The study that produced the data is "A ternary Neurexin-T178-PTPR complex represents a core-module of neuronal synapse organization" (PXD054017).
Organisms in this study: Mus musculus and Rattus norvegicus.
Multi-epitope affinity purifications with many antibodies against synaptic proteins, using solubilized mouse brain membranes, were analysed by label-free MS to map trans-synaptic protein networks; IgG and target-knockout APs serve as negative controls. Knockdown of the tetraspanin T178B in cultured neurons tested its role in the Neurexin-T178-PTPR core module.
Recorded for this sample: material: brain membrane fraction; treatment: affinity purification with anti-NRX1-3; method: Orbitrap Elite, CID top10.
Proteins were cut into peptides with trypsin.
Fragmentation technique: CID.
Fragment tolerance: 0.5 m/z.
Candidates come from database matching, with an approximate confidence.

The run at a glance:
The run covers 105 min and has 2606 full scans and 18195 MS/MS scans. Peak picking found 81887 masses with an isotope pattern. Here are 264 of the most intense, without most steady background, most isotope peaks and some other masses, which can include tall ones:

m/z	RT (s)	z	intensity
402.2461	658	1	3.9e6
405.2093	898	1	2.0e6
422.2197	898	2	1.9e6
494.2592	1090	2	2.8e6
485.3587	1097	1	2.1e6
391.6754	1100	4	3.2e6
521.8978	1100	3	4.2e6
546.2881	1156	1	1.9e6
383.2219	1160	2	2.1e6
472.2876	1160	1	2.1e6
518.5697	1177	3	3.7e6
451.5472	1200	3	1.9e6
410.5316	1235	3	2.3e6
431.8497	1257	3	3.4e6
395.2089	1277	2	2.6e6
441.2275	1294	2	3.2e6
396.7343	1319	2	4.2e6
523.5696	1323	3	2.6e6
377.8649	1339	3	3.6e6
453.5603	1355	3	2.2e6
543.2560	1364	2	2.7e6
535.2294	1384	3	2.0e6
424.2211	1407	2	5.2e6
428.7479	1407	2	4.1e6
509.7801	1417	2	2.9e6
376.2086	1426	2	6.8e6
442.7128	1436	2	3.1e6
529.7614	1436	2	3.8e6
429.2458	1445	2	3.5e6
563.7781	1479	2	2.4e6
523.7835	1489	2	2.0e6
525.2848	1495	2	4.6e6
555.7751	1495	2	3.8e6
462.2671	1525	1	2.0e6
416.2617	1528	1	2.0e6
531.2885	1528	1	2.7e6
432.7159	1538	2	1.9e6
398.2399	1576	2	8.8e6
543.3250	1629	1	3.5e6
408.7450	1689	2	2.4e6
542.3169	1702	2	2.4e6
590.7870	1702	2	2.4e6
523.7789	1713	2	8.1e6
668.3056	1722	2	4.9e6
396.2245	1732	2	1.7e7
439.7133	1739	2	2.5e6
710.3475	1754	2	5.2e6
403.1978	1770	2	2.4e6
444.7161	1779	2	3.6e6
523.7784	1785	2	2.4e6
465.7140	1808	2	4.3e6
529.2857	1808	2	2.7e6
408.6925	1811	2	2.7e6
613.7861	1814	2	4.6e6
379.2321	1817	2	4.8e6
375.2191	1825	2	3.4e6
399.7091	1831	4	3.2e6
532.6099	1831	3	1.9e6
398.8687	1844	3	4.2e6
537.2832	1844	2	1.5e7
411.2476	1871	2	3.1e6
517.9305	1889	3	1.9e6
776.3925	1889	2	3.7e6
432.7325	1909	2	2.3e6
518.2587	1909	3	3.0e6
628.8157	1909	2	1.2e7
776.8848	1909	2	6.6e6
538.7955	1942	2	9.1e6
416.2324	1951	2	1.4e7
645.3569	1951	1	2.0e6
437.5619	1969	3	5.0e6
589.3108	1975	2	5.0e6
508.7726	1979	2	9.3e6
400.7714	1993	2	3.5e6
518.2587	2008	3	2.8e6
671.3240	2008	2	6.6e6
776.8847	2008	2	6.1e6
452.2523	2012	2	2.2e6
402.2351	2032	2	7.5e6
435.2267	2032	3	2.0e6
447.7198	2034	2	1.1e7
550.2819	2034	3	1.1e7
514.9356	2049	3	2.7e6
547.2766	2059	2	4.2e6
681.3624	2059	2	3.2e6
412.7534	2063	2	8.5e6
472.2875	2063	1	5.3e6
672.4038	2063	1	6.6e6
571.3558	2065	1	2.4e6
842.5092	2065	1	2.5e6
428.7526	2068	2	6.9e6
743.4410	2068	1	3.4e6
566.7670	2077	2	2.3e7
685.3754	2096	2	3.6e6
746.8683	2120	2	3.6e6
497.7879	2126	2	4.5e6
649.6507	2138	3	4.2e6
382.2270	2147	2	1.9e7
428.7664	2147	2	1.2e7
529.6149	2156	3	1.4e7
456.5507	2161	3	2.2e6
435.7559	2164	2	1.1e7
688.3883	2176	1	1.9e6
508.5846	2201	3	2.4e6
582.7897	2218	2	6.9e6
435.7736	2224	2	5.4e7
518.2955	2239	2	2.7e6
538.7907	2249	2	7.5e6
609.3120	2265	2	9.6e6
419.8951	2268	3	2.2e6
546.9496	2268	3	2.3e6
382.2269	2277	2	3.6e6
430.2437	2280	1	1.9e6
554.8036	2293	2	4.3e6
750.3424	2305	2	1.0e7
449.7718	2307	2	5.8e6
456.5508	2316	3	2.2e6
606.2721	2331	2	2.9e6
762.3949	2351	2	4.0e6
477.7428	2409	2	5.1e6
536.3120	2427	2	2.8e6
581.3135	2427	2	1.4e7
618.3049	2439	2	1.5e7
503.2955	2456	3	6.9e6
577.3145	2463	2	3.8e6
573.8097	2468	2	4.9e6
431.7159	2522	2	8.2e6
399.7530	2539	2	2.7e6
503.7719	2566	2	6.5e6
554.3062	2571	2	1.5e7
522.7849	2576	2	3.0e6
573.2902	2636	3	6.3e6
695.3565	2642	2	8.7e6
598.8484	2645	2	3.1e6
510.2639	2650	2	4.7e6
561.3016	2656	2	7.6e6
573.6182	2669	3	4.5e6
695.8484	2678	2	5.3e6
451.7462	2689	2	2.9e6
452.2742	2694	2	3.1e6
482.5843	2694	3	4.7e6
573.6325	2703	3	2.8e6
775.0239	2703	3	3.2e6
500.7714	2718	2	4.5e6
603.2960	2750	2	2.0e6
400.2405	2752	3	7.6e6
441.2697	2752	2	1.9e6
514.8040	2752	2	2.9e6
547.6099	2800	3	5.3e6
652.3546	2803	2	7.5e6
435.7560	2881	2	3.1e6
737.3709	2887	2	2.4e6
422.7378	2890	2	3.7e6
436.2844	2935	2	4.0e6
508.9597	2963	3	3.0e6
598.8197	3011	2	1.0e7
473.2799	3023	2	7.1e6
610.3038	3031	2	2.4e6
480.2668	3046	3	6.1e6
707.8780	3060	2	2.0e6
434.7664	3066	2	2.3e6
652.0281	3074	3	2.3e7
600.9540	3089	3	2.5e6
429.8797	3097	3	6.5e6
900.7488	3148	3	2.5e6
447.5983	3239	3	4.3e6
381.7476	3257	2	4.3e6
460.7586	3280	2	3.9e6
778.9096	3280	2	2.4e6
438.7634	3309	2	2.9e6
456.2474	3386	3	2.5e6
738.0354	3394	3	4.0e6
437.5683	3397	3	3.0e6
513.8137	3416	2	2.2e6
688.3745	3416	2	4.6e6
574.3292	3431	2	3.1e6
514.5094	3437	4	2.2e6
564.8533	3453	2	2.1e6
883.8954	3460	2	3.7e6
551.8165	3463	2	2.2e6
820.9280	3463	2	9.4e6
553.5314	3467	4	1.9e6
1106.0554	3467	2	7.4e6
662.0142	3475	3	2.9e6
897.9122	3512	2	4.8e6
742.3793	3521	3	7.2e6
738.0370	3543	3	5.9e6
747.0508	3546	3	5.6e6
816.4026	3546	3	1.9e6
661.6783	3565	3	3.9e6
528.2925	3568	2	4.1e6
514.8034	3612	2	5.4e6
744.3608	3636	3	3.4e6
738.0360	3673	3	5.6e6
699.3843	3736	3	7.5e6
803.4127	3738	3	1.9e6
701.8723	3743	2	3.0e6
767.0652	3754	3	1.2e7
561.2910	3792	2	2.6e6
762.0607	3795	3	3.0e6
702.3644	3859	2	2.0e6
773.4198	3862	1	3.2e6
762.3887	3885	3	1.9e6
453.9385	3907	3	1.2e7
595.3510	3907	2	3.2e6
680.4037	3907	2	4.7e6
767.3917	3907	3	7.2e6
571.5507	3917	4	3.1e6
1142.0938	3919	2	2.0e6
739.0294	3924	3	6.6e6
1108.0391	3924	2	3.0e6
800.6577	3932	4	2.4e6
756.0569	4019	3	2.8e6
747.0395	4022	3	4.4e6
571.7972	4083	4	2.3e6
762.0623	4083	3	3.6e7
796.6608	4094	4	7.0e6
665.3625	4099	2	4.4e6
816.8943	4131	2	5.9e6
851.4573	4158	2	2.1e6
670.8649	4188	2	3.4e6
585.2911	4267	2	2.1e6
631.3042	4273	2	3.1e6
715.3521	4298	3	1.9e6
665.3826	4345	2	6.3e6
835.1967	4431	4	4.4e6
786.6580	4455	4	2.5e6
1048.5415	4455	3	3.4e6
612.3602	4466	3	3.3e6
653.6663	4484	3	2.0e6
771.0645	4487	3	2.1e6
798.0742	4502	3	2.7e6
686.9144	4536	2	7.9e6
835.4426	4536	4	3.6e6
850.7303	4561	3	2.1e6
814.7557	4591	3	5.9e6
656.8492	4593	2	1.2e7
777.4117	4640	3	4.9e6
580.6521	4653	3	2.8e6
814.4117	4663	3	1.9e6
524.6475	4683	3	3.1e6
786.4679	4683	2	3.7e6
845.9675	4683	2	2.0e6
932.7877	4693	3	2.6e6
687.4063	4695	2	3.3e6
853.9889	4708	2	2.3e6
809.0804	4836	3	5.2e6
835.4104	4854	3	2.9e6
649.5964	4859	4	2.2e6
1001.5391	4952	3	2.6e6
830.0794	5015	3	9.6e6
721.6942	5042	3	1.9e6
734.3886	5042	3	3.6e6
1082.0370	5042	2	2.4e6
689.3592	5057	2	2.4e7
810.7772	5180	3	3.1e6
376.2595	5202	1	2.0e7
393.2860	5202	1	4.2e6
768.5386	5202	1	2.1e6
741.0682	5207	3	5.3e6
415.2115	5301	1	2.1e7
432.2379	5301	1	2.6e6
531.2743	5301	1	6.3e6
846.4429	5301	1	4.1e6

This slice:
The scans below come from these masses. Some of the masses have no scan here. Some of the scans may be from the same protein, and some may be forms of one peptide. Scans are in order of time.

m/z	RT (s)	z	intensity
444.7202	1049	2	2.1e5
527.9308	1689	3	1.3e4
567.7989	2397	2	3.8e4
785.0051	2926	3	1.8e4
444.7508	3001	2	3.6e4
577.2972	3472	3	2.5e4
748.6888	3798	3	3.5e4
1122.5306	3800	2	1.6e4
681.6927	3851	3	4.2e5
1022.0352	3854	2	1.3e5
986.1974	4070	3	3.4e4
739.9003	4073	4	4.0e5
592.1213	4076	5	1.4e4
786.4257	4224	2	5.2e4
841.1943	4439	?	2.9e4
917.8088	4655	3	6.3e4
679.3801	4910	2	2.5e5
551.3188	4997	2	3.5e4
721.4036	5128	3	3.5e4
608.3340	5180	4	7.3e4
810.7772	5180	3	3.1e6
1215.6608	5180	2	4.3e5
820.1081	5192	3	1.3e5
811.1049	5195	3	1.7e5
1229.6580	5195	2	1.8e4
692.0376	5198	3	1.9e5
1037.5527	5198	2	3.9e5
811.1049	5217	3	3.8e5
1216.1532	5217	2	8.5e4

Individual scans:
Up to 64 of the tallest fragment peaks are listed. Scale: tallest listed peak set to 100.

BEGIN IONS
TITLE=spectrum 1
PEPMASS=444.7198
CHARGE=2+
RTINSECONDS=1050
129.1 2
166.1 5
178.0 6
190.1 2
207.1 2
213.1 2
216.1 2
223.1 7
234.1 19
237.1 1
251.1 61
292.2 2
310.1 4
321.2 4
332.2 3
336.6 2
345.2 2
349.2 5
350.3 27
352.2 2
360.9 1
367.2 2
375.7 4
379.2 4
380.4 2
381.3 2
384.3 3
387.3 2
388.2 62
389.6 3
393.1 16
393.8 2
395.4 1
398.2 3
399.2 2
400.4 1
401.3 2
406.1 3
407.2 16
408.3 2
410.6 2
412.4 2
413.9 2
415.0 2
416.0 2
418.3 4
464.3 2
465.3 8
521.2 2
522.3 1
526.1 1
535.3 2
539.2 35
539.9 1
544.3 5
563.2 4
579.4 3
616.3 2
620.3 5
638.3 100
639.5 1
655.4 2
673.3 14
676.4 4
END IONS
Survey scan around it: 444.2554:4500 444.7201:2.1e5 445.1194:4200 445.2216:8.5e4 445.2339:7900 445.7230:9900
Fragment ions: 213.1 y2 +HG | 539.2 y6 | 638.3 y7 +V | 388.2 y8^2 +H | 251.1 b2 +LH | 350.3 b3 +V | 465.3 b4 +D | 579.4 b6 +GG | 676.4 b7 +P | 407.2 b8^2 +H | 620.3 y7-H2O | 332.2 b3-H2O | 223.1 a2 | 639.5 y7 iso1
Likeliest peptide: LHVDGGPHG - high, 99%
From: Carbonic anhydrase-related protein 11 (Ca11, O70354)

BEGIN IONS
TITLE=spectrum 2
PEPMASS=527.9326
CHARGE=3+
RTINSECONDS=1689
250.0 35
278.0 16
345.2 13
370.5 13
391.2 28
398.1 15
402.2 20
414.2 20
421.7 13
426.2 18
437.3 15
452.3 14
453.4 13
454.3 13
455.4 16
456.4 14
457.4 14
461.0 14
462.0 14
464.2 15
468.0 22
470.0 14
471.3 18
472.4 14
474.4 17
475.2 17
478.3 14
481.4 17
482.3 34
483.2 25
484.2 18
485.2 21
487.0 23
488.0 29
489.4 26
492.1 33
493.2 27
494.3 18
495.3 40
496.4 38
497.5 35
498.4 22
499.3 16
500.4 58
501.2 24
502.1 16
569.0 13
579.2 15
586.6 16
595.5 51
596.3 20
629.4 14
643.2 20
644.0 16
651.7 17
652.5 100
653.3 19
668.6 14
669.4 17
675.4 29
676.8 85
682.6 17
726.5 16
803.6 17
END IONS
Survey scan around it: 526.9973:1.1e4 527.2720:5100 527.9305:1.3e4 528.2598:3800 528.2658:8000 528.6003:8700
Fragment ions: none
Likeliest peptide: not identified

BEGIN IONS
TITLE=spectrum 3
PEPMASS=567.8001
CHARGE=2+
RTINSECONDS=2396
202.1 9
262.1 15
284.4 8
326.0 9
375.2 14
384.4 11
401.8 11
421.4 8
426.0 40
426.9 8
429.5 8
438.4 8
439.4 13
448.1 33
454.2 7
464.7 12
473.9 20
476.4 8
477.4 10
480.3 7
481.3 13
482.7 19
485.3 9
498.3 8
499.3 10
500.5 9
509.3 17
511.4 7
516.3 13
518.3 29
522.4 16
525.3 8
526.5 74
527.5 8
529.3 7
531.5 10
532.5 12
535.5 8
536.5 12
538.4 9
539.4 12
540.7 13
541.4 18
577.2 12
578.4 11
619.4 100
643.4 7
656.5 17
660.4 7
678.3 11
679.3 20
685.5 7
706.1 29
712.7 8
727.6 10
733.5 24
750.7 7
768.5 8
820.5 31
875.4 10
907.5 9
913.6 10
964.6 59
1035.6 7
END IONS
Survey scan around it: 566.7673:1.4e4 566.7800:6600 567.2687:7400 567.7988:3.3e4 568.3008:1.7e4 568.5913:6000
Fragment ions: 262.1 y2 +SR | 375.2 y3 +L | 522.4 y4 +F | 619.4 y5 +P | 733.5 y6 +N | 820.5 y7 +S | 907.5 y8 +S | 454.2 y8^2 | 964.6 y9 +G | 1035.6 y10 +A | 518.3 y10^2 | 516.3 b6 | 498.3 b6-H2O | 499.3 b6-NH3
Likeliest peptide: VAGSSNPFLSR - high, 99%
From: Carbonic anhydrase-related protein 11 (Ca11, O70354)

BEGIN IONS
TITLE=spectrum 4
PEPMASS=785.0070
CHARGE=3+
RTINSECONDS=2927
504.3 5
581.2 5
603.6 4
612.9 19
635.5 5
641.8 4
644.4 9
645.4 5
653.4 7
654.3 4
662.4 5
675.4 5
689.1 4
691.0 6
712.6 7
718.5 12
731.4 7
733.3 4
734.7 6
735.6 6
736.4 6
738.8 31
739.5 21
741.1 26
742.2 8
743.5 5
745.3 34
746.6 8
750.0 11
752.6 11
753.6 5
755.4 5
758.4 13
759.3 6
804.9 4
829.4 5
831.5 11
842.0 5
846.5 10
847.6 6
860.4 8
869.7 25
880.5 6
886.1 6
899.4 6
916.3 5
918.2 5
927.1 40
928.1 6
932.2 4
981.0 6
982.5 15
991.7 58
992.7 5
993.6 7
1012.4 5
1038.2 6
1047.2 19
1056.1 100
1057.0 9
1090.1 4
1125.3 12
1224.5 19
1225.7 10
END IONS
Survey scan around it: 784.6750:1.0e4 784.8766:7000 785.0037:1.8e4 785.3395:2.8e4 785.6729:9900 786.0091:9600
Fragment ions: 644.4 y5 | 846.5 y7 +SD | 993.6 y8 +F | 738.8 y12^2 | 869.7 y14^2 +C(cam)T | 927.1 y15^2 +D | 991.7 y16^2 +E | 1056.1 y17^2 +E | 1090.1 b18^2 | 829.4 y7-NH3 | 982.5 y16-H2O^2 | 745.3 b12-H2O^2 | 645.4 y5 iso1 | 847.6 y7 iso1
Likeliest peptide: NQEEDC(cam)TPRDDFSDVEQLR - high, 98%
From: NEDD4 family-interacting protein 2 (Ndfip2, Q91ZP6)

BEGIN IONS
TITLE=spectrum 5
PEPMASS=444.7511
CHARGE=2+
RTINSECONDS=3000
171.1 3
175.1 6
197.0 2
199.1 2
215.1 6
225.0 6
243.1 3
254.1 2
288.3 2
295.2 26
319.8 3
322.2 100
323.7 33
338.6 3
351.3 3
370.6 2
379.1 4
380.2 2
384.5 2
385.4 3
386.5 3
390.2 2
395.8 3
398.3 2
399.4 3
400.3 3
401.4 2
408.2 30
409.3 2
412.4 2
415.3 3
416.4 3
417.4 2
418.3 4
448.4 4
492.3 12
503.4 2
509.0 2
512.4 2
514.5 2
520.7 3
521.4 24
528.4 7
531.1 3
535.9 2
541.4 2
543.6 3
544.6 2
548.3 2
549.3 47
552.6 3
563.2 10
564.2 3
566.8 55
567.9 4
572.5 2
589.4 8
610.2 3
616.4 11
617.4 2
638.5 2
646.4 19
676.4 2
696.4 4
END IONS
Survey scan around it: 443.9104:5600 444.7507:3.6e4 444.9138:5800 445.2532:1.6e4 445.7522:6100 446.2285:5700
Fragment ions: 175.1 y1 +R | 322.2 y2 +F | 492.3 y4 +GL | 589.4 y5 +P | 295.2 y5^2 | 646.4 y6 +G | 323.7 y6^2 | 243.1 b2 +EL | 418.3 y3-NH3 | 549.3 b6-H2O | 696.4 b7-H2O | 215.1 a2
Likeliest peptide: ELGPGLFR - high, 98%
From: Reticulon-4 receptor (Rtn4r, Q99PI8)

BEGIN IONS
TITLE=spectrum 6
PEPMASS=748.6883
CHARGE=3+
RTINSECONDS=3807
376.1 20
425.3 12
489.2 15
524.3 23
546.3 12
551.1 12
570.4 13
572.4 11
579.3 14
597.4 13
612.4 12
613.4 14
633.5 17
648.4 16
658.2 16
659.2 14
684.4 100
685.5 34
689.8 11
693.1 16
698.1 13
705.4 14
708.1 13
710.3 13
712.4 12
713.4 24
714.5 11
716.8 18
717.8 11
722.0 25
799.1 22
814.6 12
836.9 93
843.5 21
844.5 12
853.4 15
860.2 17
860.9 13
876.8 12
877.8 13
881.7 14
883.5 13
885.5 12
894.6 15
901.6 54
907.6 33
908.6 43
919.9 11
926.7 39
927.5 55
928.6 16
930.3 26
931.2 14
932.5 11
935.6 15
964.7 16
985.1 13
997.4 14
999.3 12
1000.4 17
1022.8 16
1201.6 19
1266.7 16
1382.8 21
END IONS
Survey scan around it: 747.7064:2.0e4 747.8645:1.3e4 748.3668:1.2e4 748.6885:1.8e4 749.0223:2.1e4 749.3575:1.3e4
Fragment ions: 524.3 y4 | 843.5 y7 +TFA | 930.3 y8 +S | 693.1 y12^2 | 814.6 y14^2 +QD | 885.5 y16^2 +AA | 546.3 b5 | 860.2 b8 +AQD | 1201.6 b11 +PED | 860.9 b16^2 | 999.3 b18^2 +YI | 844.5 y7 iso1 | 931.2 y8 iso1
Likeliest peptide: NISC(cam)AAQDPEDLSTFAYITK - fairly high, 85%

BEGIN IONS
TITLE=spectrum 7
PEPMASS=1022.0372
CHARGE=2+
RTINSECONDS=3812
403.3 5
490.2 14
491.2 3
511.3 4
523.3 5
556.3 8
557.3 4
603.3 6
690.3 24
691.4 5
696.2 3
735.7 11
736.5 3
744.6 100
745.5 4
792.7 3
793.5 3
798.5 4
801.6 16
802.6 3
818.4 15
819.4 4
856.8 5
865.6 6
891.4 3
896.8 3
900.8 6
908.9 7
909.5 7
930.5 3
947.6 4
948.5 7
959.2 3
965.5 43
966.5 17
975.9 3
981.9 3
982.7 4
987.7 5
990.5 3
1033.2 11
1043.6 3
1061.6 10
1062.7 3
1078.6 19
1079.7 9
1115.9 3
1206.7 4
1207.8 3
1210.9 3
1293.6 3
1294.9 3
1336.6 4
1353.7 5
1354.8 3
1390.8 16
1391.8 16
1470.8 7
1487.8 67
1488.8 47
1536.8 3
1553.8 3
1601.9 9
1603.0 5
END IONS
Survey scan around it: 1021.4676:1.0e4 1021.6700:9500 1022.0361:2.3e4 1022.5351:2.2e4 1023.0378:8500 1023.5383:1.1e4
Fragment ions: 403.3 y4 | 490.2 y5 +S | 603.3 y6 +L | 690.3 y7 +S | 818.4 y8 +Q | 1206.7 y11 +QIF | 1293.6 y12 +S | 1390.8 y13 +P | 1487.8 y14 +P | 744.6 y14^2 | 1601.9 y15 +N | 801.6 y15^2 | 865.6 y16^2 +Q | 556.3 b5 | 1353.7 b12 | 1553.8 b14 +SL | 1470.8 y14-NH3 | 1336.6 b12-NH3 | 1536.8 b14-NH3 | 965.5 y9 or b9 | 1061.6 b10-NH3 or y10-NH3 | 1078.6 b10 or y10 | 491.2 y5 iso1 | 691.4 y7 iso1 | 1354.8 b12 iso1 | 1391.8 y13 iso1 | 1488.8 y14 iso1 | 1603.0 y15 iso1
Likeliest peptide: LLSQNPPSQIFQSLSGNGR - high, 99%
From: Carbonic anhydrase-related protein 11 (Ca11, O70354)

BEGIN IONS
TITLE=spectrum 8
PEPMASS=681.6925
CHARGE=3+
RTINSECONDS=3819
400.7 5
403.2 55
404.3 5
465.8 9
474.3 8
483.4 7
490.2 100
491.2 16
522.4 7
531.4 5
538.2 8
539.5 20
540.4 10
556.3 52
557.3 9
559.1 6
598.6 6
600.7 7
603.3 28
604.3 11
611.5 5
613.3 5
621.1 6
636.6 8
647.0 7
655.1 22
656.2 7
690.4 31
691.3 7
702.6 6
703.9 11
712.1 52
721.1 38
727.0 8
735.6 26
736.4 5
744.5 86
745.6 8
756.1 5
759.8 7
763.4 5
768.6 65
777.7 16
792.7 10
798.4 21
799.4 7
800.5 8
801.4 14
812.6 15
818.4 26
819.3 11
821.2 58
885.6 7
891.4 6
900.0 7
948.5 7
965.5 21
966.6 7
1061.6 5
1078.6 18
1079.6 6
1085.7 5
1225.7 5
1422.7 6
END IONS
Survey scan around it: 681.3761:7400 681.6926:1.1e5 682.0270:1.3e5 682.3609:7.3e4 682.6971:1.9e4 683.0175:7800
Same neutral mass as scan 7, in a different charge state and at about the same time. Shared peaks include that scan's b5, y4, y5, y6, y7, y8 and y14^2.
Fragment ions: 403.2 y4 | 490.2 y5 +S | 603.3 y6 +L | 690.4 y7 +S | 818.4 y8 +Q | 744.5 y14^2 | 556.3 b5 | 1225.7 b11 | 613.3 b11^2 | 721.1 b13^2 +QS | 777.7 b14^2 +L | 821.2 b15^2 +S | 800.5 y8-H2O | 735.6 y14-H2O^2 | 900.0 y17-H2O^2 | 538.2 b5-H2O | 1422.7 b13-H2O | 712.1 b13-H2O^2 | 768.6 b14-H2O^2 | 474.3 b9-H2O^2 or y9-H2O^2 | 801.4 y15^2 or y8-NH3 | 965.5 y9 or b9 | 1078.6 y10 or b10 | 404.3 y4 iso1 | 491.2 y5 iso1 | 557.3 b5 iso1 | 604.3 y6 iso1 | 691.3 y7 iso1 | 819.3 y8 iso1
Likeliest peptide: LLSQNPPSQIFQSLSGNGR - high, 99%
From: Carbonic anhydrase-related protein 11 (Ca11, O70354)

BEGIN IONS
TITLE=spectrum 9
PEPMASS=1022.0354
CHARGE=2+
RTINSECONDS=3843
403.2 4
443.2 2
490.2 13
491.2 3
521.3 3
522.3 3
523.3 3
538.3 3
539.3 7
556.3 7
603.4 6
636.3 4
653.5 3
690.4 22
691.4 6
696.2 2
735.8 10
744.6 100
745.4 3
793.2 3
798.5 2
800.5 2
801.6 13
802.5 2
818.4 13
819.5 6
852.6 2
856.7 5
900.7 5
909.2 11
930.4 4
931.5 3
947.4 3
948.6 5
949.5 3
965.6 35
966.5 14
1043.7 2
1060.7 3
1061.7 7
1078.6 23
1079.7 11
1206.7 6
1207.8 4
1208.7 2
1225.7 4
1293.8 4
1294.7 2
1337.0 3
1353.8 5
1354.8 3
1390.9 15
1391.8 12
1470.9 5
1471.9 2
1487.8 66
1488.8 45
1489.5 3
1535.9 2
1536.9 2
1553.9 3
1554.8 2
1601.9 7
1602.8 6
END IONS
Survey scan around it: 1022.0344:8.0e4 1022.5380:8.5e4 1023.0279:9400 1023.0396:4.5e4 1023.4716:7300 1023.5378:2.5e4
The same neutral mass as scan 8, at another charge and at about the same time. Recurring here: that scan's b5, b11, y4, y5, y6, y7, y8 and y14^2.
Fragment ions: 403.2 y4 | 490.2 y5 +S | 603.4 y6 +L | 690.4 y7 +S | 818.4 y8 +Q | 1206.7 y11 +QIF | 1293.8 y12 +S | 1390.9 y13 +P | 1487.8 y14 +P | 744.6 y14^2 | 1601.9 y15 +N | 801.6 y15^2 | 909.2 y17^2 +SQ | 556.3 b5 | 653.5 b6 +P | 1225.7 b11 | 1353.8 b12 +Q | 1553.9 b14 +SL | 800.5 y8-H2O | 1470.9 y14-NH3 | 538.3 b5-H2O | 539.3 b5-NH3 | 636.3 b6-NH3 | 1535.9 b14-H2O | 965.6 y9 or b9 | 1078.6 y10 or b10 | 491.2 y5 iso1 | 691.4 y7 iso1 | 1294.7 y12 iso1 | 1354.8 b12 iso1 | 1391.8 y13 iso1 | 1471.9 y14-NH3 iso1 | 1488.8 y14 iso1 | 1554.8 b14 iso1 | 1602.8 y15 iso1
Likeliest peptide: LLSQNPPSQIFQSLSGNGR - high, 99%
From: Carbonic anhydrase-related protein 11 (Ca11, O70354)

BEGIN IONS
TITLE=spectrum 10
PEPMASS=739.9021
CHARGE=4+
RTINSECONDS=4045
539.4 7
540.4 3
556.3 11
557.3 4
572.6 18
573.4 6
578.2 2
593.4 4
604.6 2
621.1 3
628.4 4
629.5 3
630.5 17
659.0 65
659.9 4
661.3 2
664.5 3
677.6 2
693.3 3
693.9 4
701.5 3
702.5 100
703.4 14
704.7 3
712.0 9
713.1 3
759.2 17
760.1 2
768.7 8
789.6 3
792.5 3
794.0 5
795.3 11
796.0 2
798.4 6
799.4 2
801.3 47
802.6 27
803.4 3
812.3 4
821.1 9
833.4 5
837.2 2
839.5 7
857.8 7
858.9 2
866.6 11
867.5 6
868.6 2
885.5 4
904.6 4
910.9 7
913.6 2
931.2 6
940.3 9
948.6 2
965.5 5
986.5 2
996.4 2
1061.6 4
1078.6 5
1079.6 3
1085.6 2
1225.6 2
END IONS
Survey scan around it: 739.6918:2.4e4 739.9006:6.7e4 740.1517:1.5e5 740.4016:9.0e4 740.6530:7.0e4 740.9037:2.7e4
Relative to scan 8, this peptide measures about 913.52 Da heavier. Shared peaks include that scan's b5, b11 and b15^2.
Fragment ions: 593.4 y5 | 630.5 y11^2 | 659.0 y12^2 +G | 702.5 y13^2 +S | 759.2 y14^2 +L | 802.6 y15^2 +S | 866.6 y16^2 +Q | 940.3 y17^2 +F | 801.3 y22^3 | 556.3 b5 | 965.5 b9 | 1078.6 b10 +I | 1225.6 b11 +F | 821.1 b15^2 | 795.3 y22-H2O^3 | 712.0 b13-H2O^2 | 768.7 b14-H2O^2 or y21^3 | 557.3 b5 iso1 | 1079.6 b10 iso1
Likeliest peptide: LLSQNPPSQIFQSLSGN(deam)GRPLQPLAHR - fairly high, 95%
From: Carbonic anhydrase-related protein 11 (Ca11, O70354)

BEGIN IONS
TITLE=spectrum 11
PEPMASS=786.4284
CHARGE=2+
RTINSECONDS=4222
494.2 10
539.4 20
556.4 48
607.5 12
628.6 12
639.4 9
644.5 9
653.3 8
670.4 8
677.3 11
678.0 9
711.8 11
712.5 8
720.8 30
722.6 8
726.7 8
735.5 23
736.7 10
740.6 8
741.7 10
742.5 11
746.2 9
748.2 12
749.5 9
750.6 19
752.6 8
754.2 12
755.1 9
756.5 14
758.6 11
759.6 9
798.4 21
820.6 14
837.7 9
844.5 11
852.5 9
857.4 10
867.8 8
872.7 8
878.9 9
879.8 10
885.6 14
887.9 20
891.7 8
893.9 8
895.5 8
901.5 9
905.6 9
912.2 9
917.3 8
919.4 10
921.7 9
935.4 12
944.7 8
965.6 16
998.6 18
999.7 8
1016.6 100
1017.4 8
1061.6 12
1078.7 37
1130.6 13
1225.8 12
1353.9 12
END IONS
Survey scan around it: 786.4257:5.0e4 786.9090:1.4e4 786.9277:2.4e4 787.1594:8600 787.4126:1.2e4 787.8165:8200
Against scan 9, this peptide measures about 471.21 Da lighter. The peaks in common include scan 9's b5, b6, b11 and b12. Shifted by that mass: that scan's y11 to 735.5 (y6 here), y13 to 919.4 (y8 here), y14 to 1016.6 (y9 here), y15 to 1130.6 (y10 here).
Fragment ions: 607.5 y5 | 735.5 y6 +Q | 919.4 y8 +PS | 1016.6 y9 +P | 1130.6 y10 +N | 556.4 b5 | 653.3 b6 +P | 750.6 b7 +P | 837.7 b8 +S | 965.6 b9 +Q | 1078.7 b10 +I | 1225.8 b11 +F | 1353.9 b12 +Q | 539.4 b5-NH3 | 820.6 b8-NH3 | 1061.6 b10-NH3 | 722.6 a7 | 1017.4 y9 iso1
Likeliest peptide: LLSQNPPSQIFQSL - high, 99%
From: Carbonic anhydrase-related protein 11 (Ca11, O70354)

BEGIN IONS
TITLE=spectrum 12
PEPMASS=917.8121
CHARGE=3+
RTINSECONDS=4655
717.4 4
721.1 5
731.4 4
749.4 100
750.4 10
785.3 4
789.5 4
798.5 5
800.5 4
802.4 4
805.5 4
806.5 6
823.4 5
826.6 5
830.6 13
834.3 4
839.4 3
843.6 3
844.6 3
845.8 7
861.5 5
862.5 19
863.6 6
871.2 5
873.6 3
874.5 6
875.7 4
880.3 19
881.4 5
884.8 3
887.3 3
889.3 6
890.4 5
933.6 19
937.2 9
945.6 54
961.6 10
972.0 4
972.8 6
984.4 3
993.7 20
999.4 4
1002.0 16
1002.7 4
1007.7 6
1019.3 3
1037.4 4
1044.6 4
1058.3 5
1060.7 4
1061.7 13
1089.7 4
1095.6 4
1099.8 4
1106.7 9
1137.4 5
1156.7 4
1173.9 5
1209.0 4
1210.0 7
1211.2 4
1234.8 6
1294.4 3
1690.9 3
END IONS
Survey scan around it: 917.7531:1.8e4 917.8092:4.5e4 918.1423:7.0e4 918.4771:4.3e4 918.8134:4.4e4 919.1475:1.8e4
Fragment ions: 749.4 y6 | 862.5 y7 +L | 933.6 y8 +A | 1061.7 y9 +Q | 823.4 y14^2 | 880.3 y15^2 +L | 961.6 y16^2 +Y | 717.4 b7 | 830.6 b8 +L | 993.7 b9 +Y | 1106.7 b10 +L | 1234.8 b11 +Q | 789.5 b14^2 +DNN | 1690.9 b15 +L | 945.6 b17^2 +QA | 1002.0 b18^2 +L | 731.4 y6-H2O | 1044.6 y9-NH3 | 1089.7 b10-NH3 | 750.4 y6 iso1 | 863.6 y7 iso1
Likeliest peptide: GLAALQYLYLQDNNLQALPDNTFR - fairly high, 90%
From: Reticulon-4 receptor (Rtn4r, Q99PI8)

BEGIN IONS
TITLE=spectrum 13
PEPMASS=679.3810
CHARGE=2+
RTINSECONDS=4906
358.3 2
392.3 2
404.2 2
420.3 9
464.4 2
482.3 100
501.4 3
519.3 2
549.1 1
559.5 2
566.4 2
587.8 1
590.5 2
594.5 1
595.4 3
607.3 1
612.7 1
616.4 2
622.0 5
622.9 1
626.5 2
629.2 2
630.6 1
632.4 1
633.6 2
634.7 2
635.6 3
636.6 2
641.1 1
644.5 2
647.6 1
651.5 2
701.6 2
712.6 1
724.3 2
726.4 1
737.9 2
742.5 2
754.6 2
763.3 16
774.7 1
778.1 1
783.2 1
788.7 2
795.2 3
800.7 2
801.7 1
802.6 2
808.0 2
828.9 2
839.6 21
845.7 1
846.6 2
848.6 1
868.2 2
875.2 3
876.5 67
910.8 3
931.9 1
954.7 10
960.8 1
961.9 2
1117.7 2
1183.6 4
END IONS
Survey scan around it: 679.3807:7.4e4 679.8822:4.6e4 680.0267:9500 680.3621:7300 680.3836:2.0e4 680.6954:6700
Fragment ions: 482.3 y4 | 595.4 y5 +L | 839.6 y7 +PF | 420.3 y7^2 | 954.7 y8 +D | 559.5 y9^2 +Y | 519.3 b4 | 616.4 b5 +P | 763.3 b6 +F | 876.5 b7 +L | 1183.6 b10 +PPL | 501.4 b4-H2O
Likeliest peptide: (fo)-VLYDPFLPPLR - fairly high, 90%
From: Carbonic anhydrase-related protein 11 (Ca11, O70354)

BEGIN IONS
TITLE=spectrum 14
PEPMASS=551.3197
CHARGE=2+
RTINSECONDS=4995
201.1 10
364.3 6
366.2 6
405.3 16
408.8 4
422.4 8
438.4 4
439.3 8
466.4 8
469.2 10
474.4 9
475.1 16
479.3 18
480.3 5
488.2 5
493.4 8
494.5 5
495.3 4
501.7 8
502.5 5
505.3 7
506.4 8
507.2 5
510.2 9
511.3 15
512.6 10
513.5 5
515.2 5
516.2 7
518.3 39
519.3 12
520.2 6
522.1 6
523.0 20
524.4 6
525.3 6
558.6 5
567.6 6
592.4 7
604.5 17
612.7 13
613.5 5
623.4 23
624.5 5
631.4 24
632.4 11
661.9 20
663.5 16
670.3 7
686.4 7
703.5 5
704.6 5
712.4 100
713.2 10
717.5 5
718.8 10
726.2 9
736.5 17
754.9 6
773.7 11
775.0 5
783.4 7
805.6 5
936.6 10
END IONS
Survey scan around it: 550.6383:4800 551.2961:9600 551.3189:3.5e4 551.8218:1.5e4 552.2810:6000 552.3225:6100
Fragment ions: 366.2 y3 +SLF | 479.3 y4 +L | 592.4 y5 +I | 663.5 y6 +A | 439.3 b5 | 510.2 b6 +A | 623.4 b7 +I | 736.5 b8 +L | 936.6 b10 +SL | 422.4 b5-NH3 | 493.4 b6-NH3 | 805.6 b9-H2O | 480.3 y4 iso1 | 624.5 b7 iso1
Likeliest peptide: GPNGLAILSLF - high, 99%
From: Carbonic anhydrase-related protein 11 (Ca11, O70354)

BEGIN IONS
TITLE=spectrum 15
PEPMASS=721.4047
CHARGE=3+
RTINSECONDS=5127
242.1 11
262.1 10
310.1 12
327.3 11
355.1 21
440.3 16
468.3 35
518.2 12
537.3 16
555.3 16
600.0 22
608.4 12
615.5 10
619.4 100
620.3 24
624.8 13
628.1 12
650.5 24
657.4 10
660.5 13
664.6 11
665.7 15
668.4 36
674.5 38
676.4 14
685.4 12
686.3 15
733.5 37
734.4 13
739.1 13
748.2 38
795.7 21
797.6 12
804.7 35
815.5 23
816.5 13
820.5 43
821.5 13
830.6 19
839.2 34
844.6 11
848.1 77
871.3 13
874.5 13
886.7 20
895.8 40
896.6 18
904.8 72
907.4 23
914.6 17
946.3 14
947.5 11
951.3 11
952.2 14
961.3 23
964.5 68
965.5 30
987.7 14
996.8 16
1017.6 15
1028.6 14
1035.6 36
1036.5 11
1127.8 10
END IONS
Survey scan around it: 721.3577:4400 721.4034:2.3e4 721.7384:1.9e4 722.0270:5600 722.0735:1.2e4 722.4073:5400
Against scan 3, the neutral mass is about 1027.61 Da heavier. Recurring here: that scan's y2, y5, y6, y7, y8, y9, y10 and y10^2.
Fragment ions: 262.1 y2 +SR | 619.4 y5 +PFL | 733.5 y6 +N | 820.5 y7 +S | 907.4 y8 +S | 964.5 y9 +G | 1035.6 y10 +A | 518.2 y10^2 | 624.8 y12^2 +NV | 674.5 y13^2 +V | 748.2 y14^2 +F | 804.7 y15^2 +L | 848.1 y16^2 +S | 904.8 y17^2 +L | 961.3 y18^2 +I | 996.8 y19^2 +A | 242.1 b3 +GLA | 468.3 b5 +IL | 555.3 b6 +S | 668.4 b7 +L | 815.5 b8 +F | 914.6 b9 +V | 1028.6 b10 +N | 1127.8 b11 +V | 600.0 b12^2 +A | 951.3 b19^2 | 537.3 b6-H2O | 327.3 a4 | 440.3 a5 | 620.3 y5 iso1 | 734.4 y6 iso1 | 816.5 b8 iso1 | 821.5 y7 iso1 | 965.5 y9 iso1 | 1036.5 y10 iso1
Likeliest peptide: GLAILSLFVNVAGSSNPFLSR - high, 99%
From: Carbonic anhydrase-related protein 11 (Ca11, O70354)

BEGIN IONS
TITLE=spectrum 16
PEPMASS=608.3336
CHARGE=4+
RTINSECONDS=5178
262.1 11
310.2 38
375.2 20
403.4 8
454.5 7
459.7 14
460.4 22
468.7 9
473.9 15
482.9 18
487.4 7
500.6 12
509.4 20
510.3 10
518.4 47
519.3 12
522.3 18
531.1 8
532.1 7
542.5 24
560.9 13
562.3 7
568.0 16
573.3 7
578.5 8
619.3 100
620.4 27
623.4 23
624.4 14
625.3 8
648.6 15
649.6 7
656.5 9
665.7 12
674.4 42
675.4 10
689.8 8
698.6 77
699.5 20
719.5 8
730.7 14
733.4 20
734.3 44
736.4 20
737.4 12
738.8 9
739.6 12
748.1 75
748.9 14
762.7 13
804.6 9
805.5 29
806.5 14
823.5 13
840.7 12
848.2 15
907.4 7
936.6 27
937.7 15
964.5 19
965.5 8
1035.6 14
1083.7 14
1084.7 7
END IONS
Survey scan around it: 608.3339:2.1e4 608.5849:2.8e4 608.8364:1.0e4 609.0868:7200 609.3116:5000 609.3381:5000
Against scan 15, this peptide measures about 268.11 Da heavier. The peaks in common include scan 15's y8, y9, y10, y10^2, y13^2, y14^2, y15^2 and y16^2. Shifted by that mass, divided by the ion's charge: that scan's b5 to 736.4 (b8 here), b6 to 823.5 (b9 here), b7 to 936.6 (b10 here), b8 to 1083.7 (b11 here), b12^2 to 734.3 (b15^2 here).
Fragment ions: 262.1 y2 +SR | 375.2 y3 +L | 522.3 y4 +F | 619.3 y5 +P | 310.2 y5^2 | 733.4 y6 +N | 907.4 y8 +SS | 454.5 y8^2 | 964.5 y9 +G | 482.9 y9^2 | 1035.6 y10 +A | 518.4 y10^2 | 568.0 y11^2 +V | 674.4 y13^2 +VN | 748.1 y14^2 +F | 804.6 y15^2 +L | 848.2 y16^2 +S | 623.4 b7 | 736.4 b8 +L | 823.5 b9 +S | 936.6 b10 +L | 1083.7 b11 +F | 698.6 b14^2 +VNV | 734.3 b15^2 +A | 762.7 b16^2 +G | 719.5 b8-NH3 | 840.7 b18-H2O^2 | 620.4 y5 iso1 | 737.4 b8 iso1 | 937.7 b10 iso1 | 965.5 y9 iso1 | 1084.7 b11 iso1
Likeliest peptide: GPNGLAILSLFVNVAGSSNPFLSR - high, 99%
From: Carbonic anhydrase-related protein 11 (Ca11, O70354)

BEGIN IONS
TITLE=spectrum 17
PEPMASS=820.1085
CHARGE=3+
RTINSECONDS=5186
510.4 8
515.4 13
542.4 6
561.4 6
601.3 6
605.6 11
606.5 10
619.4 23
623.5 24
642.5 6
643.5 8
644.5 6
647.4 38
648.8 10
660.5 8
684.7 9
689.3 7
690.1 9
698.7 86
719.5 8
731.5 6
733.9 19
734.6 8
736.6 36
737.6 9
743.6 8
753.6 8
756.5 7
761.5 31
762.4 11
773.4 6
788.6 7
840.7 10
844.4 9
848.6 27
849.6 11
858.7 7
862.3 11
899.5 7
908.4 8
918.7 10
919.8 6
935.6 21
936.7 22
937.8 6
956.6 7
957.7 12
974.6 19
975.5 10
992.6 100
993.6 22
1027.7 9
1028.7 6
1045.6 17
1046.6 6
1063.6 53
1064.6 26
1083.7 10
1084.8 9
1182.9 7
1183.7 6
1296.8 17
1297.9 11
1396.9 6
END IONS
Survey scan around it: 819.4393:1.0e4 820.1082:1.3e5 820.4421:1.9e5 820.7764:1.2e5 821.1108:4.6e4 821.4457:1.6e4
Against scan 16, this peptide measures about 28.00 Da heavier. Shared peaks include that scan's b7, b8, b10, b11, b14^2 and b15^2. Shifted by that mass: that scan's y5 to 647.4, y6 to 761.5, y8 to 935.6, y9 to 992.6, y10 to 1063.6.
Fragment ions: 647.4 y5 | 761.5 y6 +N | 848.6 y7 +S | 935.6 y8 +S | 992.6 y9 +G | 1063.6 y10 +A | 862.3 y16^2 | 918.7 y17^2 +L | 510.4 b6 | 623.5 b7 +I | 736.6 b8 +L | 936.7 b10 +SL | 1083.7 b11 +F | 1182.9 b12 +V | 1296.8 b13 +N | 698.7 b14^2 +V | 733.9 b15^2 +A | 974.6 y9-H2O | 1045.6 y10-H2O | 719.5 b8-NH3 | 840.7 b18-H2O^2 | 737.6 b8 iso1 | 762.4 y6 iso1 | 937.8 b10 iso1 | 993.6 y9 iso1 | 1064.6 y10 iso1 | 1183.7 b12 iso1 | 1297.9 b13 iso1
Likeliest peptide: GPNGLAILSLFVNVAGSSNPFLS(fo)R - fairly high, 85%
From: Carbonic anhydrase-related protein 11 (Ca11, O70354)

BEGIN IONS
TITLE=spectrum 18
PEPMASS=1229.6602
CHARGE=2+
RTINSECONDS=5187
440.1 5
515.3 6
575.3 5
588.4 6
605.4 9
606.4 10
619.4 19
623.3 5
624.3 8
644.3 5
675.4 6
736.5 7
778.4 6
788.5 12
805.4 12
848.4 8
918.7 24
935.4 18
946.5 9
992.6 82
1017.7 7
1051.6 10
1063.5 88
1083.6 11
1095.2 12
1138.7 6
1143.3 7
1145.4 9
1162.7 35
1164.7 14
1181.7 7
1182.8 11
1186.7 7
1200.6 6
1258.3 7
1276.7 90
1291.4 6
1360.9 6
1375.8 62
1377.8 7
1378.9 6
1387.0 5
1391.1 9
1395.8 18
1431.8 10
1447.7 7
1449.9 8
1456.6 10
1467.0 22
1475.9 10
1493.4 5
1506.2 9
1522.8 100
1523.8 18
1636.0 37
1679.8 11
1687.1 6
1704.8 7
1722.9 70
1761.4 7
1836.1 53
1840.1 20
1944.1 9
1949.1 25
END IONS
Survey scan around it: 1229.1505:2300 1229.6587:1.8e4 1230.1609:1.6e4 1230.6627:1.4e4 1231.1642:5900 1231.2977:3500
The same neutral mass as scan 17, at another charge and at about the same time. A modification may sit on another residue here, which would move the fragments between the two sites. Recurring here: that scan's b7, b8, b11, b12, y7, y8, y9 and y10.
Fragment ions: 619.4 y5 | 848.4 y7 +S(fo)N | 935.4 y8 +S | 992.6 y9 +G | 1063.5 y10 +A | 1162.7 y11 +V | 1276.7 y12 +N | 1375.8 y13 +V | 1522.8 y14 +F | 1636.0 y15 +L | 1722.9 y16 +S | 1836.1 y17 +L | 1949.1 y18 +I | 623.3 b7 | 736.5 b8 +L | 1083.6 b11 +SLF | 1182.8 b12 +V | 1395.8 b14 +NV | 1467.0 b15 +A | 1840.1 b19 | 1704.8 y16-H2O | 605.4 b7-H2O | 606.4 b7-NH3 | 805.4 b9-H2O | 1164.7 b12-H2O | 1377.8 b14-H2O | 1449.9 b15-NH3 | 918.7 y17^2 or b10-H2O
Likeliest peptide: GPNGLAILSLFVNVAGSS(fo)NPFLSR - medium, 70%; or GPNGLAILSLFVNVAGS(fo)SNPFLSR - very low, 10%
The doubt is over which residue is modified.
From: Carbonic anhydrase-related protein 11 (Ca11, O70354)

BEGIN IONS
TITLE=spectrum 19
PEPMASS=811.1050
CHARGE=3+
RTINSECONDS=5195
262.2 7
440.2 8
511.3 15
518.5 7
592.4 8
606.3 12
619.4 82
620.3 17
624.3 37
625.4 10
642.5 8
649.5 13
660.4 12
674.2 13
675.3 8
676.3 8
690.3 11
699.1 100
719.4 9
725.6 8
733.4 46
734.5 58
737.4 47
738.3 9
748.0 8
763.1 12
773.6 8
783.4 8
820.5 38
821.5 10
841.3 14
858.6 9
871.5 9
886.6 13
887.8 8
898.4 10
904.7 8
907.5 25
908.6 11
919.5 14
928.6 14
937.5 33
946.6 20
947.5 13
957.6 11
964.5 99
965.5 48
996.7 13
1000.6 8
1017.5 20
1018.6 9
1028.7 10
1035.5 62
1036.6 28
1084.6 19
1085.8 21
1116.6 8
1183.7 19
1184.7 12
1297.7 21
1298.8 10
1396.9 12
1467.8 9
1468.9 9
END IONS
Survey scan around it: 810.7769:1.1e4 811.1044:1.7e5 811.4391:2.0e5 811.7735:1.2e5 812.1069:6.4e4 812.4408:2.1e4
Relative to scan 16, the neutral mass is about 0.99 Da heavier. Recurring here: that scan's y5, y6, y8, y9, y10, y10^2, y13^2 and y14^2.
Fragment ions: 262.2 y2 +SR | 619.4 y5 +PFL | 733.4 y6 +N | 820.5 y7 +S | 907.5 y8 +S | 964.5 y9 +G | 1035.5 y10 +A | 518.5 y10^2 | 674.2 y13^2 +VNV | 748.0 y14^2 +F | 904.7 y17^2 +LSL | 996.7 y19^2 +AI | 440.2 b5 | 511.3 b6 +A | 624.3 b7 +I | 737.4 b8 +L | 937.5 b10 +SL | 1084.6 b11 +F | 1183.7 b12 +V | 592.4 b12^2 | 1297.7 b13 +N | 649.5 b13^2 | 1396.9 b14 +V | 699.1 b14^2 | 1467.8 b15 +A | 734.5 b15^2 | 763.1 b16^2 +G | 1085.8 b22^2 | 1017.5 y10-H2O | 1116.6 y11-H2O | 606.3 b7-H2O | 719.4 b8-H2O | 919.5 b10-H2O | 725.6 b15-H2O^2 | 620.3 y5 iso1 | 625.4 b7 iso1 | 738.3 b8 iso1 | 821.5 y7 iso1 | 908.6 y8 iso1 | 965.5 y9 iso1 | 1018.6 y10-H2O iso1 | 1036.6 y10 iso1 | 1184.7 b12 iso1 | 1298.8 b13 iso1 | 1468.9 b15 iso1
Likeliest peptide: GPN(deam)GLAILSLFVNVAGSSNPFLSR - fairly high, 90%
From: Carbonic anhydrase-related protein 11 (Ca11, O70354)

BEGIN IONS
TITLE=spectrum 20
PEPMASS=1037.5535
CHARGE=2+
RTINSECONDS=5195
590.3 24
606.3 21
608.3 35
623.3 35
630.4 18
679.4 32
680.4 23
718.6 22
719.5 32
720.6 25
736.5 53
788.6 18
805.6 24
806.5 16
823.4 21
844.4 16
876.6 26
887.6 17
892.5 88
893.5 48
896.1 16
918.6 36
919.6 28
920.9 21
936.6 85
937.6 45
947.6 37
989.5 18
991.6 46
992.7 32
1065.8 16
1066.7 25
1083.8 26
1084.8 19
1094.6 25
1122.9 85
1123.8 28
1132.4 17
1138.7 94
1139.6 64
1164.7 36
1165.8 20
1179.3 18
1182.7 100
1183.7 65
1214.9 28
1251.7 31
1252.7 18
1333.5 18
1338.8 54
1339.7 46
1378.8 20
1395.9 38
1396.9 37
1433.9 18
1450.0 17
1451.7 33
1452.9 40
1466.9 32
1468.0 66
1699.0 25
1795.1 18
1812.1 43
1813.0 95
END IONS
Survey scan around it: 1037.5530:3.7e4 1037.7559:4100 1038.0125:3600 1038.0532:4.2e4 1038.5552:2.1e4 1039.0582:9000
Compared with scan 16, this peptide measures about 356.21 Da lighter. Recurring here: that scan's b7, b8, b10 and b11. Shifted by that mass: scan 16's y9 to 608.3 (y6 here), y10 to 679.4 (y7 here).
Fragment ions: 608.3 y6 | 679.4 y7 +A | 892.5 y9 +NV | 991.6 y10 +V | 1138.7 y11 +F | 1251.7 y12 +L | 1338.8 y13 +S | 1451.7 y14 +L | 623.3 b7 | 736.5 b8 +L | 936.6 b10 +SL | 1083.8 b11 +F | 1182.7 b12 +V | 1395.9 b14 +NV | 1466.9 b15 +A | 1812.1 b19 | 590.3 y6-H2O | 1433.9 y14-H2O | 606.3 b7-NH3 | 718.6 b8-H2O | 719.5 b8-NH3 | 805.6 b9-H2O | 918.6 b10-H2O | 1065.8 b11-H2O | 1066.7 b11-NH3 | 1164.7 b12-H2O | 1378.8 b14-NH3 | 1450.0 b15-NH3 | 1795.1 b19-NH3 | 893.5 y9 iso1 | 937.6 b10 iso1 | 992.7 y10 iso1 | 1084.8 b11 iso1 | 1139.6 y11 iso1 | 1165.8 b12-H2O iso1 | 1183.7 b12 iso1 | 1252.7 y12 iso1 | 1339.7 y13 iso1 | 1396.9 b14 iso1
Likeliest peptide: GPNGLAILSLFVNVAGSSNPF - fairly high, 90%
From: Carbonic anhydrase-related protein 11 (Ca11, O70354)

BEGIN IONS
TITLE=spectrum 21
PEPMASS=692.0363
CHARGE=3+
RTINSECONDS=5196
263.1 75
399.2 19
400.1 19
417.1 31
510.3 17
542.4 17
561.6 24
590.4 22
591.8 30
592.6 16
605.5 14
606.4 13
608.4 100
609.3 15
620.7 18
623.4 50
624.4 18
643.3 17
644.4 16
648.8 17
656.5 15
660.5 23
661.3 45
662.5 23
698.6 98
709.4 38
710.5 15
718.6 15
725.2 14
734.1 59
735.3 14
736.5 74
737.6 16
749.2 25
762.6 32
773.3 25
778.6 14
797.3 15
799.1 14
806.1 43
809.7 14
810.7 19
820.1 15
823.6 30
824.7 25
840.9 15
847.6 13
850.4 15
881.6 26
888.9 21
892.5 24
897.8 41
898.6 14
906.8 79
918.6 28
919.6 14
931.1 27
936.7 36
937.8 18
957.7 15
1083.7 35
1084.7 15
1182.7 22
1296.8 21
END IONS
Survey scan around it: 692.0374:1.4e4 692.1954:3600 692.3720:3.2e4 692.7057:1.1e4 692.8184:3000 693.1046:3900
Same neutral mass as scan 20, at another charge and at about the same time. Recurring here: scan 20's b7, b8, b10, b11, b12, y6 and y9.
Fragment ions: 263.1 y2 +PF | 608.4 y6 | 778.6 y8 +VA | 892.5 y9 +N | 510.3 b6 | 623.4 b7 +I | 736.5 b8 +L | 823.6 b9 +S | 936.7 b10 +L | 1083.7 b11 +F | 542.4 b11^2 | 1182.7 b12 +V | 1296.8 b13 +N | 698.6 b14^2 +V | 734.1 b15^2 +A | 762.6 b16^2 +G | 806.1 b17^2 +S | 906.8 b19^2 +SN | 590.4 y6-H2O | 918.6 b10-H2O | 725.2 b15-H2O^2 | 897.8 b19-H2O^2 | 609.3 y6 iso1 | 624.4 b7 iso1 | 737.6 b8 iso1 | 919.6 b10-H2O iso1 | 937.8 b10 iso1 | 1084.7 b11 iso1
Likeliest peptide: GPNGLAILSLFVNVAGSSNPF - high, 99%
From: Carbonic anhydrase-related protein 11 (Ca11, O70354)

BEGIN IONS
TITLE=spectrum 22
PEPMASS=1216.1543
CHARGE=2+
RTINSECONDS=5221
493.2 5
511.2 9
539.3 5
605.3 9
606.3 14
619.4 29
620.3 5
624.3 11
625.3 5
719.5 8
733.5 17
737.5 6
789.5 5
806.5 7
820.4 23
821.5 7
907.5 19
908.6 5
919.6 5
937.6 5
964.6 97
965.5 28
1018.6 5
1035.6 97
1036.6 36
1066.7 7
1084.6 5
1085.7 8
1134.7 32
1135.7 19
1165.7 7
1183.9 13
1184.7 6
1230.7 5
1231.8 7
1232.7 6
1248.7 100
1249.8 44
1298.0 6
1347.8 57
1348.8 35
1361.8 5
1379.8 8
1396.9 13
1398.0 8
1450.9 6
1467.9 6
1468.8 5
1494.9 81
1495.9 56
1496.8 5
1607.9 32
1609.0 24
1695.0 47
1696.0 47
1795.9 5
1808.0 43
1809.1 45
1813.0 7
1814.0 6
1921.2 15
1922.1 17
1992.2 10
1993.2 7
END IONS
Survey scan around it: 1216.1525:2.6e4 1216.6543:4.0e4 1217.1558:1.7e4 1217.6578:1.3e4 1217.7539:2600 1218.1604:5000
The same neutral mass as scan 19, in a different charge state and at about the same time. Recurring here: that scan's b14, b15, y5, y6, y7, y8, y9 and y10.
Fragment ions: 619.4 y5 | 733.5 y6 +N | 820.4 y7 +S | 907.5 y8 +S | 964.6 y9 +G | 1035.6 y10 +A | 1134.7 y11 +V | 1248.7 y12 +N | 1347.8 y13 +V | 1494.9 y14 +F | 1607.9 y15 +L | 1695.0 y16 +S | 1808.0 y17 +L | 1921.2 y18 +I | 1992.2 y19 +A | 511.2 b6 | 624.3 b7 +I | 737.5 b8 +L | 937.6 b10 +SL | 1084.6 b11 +F | 1183.9 b12 +V | 1396.9 b14 +NV | 1467.9 b15 +A | 1813.0 b19 | 1018.6 y10-NH3 | 1230.7 y12-H2O | 1231.8 y12-NH3 | 493.2 b6-H2O | 606.3 b7-H2O | 719.5 b8-H2O | 806.5 b9-H2O | 919.6 b10-H2O | 1066.7 b11-H2O | 1165.7 b12-H2O | 1379.8 b14-NH3 | 1450.9 b15-NH3 | 1795.9 b19-NH3 | 620.3 y5 iso1 | 625.3 b7 iso1 | 821.5 y7 iso1 | 908.6 y8 iso1 | 965.5 y9 iso1 | 1036.6 y10 iso1 | 1135.7 y11 iso1 | 1184.7 b12 iso1 | 1232.7 y12-NH3 iso1 | 1249.8 y12 iso1 | 1348.8 y13 iso1 | 1398.0 b14 iso1 | 1468.8 b15 iso1 | 1495.9 y14 iso1 | 1609.0 y15 iso1 | 1696.0 y16 iso1 | 1809.1 y17 iso1 | 1814.0 b19 iso1 | 1922.1 y18 iso1 | 1993.2 y19 iso1
Likeliest peptide: GPN(deam)GLAILSLFVNVAGSSNPFLSR - fairly high, 90%
From: Carbonic anhydrase-related protein 11 (Ca11, O70354)

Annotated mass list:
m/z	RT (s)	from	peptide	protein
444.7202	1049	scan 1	LHVDGGPHG	Ca11
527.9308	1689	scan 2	unknown	-
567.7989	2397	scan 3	VAGSSNPFLSR	Ca11
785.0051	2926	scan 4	NQEEDC(cam)TPRDDFSDVEQLR	Ndfip2
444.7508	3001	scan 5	ELGPGLFR	Rtn4r
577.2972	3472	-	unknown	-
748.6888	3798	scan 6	NISC(cam)AAQDPEDLSTFAYITK	-
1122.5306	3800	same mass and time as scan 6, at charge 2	NISC(cam)AAQDPEDLSTFAYITK	-
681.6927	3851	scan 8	LLSQNPPSQIFQSLSGNGR	Ca11
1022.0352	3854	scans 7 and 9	LLSQNPPSQIFQSLSGNGR	Ca11
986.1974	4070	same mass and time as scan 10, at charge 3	LLSQNPPSQIFQSLSGN(deam)GRPLQPLAHR	Ca11
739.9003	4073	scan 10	LLSQNPPSQIFQSLSGN(deam)GRPLQPLAHR	Ca11
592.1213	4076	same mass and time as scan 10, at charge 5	LLSQNPPSQIFQSLSGN(deam)GRPLQPLAHR	Ca11
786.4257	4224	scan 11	LLSQNPPSQIFQSL	Ca11
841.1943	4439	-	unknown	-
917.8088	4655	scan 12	GLAALQYLYLQDNNLQALPDNTFR	Rtn4r
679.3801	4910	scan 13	(fo)-VLYDPFLPPLR	Ca11
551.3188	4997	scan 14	GPNGLAILSLF	Ca11
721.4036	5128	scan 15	GLAILSLFVNVAGSSNPFLSR	Ca11
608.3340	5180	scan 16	GPNGLAILSLFVNVAGSSNPFLSR	Ca11
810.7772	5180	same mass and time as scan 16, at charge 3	GPNGLAILSLFVNVAGSSNPFLSR	Ca11
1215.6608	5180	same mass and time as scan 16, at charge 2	GPNGLAILSLFVNVAGSSNPFLSR	Ca11
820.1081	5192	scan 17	GPNGLAILSLFVNVAGSSNPFLS(fo)R	Ca11
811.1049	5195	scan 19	GPN(deam)GLAILSLFVNVAGSSNPFLSR	Ca11
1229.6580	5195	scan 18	GPNGLAILSLFVNVAGSS(fo)NPFLSR (site uncertain)	Ca11
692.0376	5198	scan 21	GPNGLAILSLFVNVAGSSNPF	Ca11
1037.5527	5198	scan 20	GPNGLAILSLFVNVAGSSNPF	Ca11
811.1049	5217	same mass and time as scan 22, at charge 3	GPN(deam)GLAILSLFVNVAGSSNPFLSR	Ca11
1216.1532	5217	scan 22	GPN(deam)GLAILSLFVNVAGSSNPFLSR	Ca11

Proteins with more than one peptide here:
- Scans 1, 3, 7, 8, 9, 10, 11, 13, 14, 15, 16, 17, 18, 19, 20, 21 and 22: 10 peptides of Carbonic anhydrase-related protein 11 (Ca11, O70354). These scans cover residues 78-88, 177-200, 271-297 and 319-327 of its 328 residues.
- Scans 5 and 12: 2 peptides of Reticulon-4 receptor (Rtn4r, Q99PI8). These scans cover residues 144-175 of its 473 residues.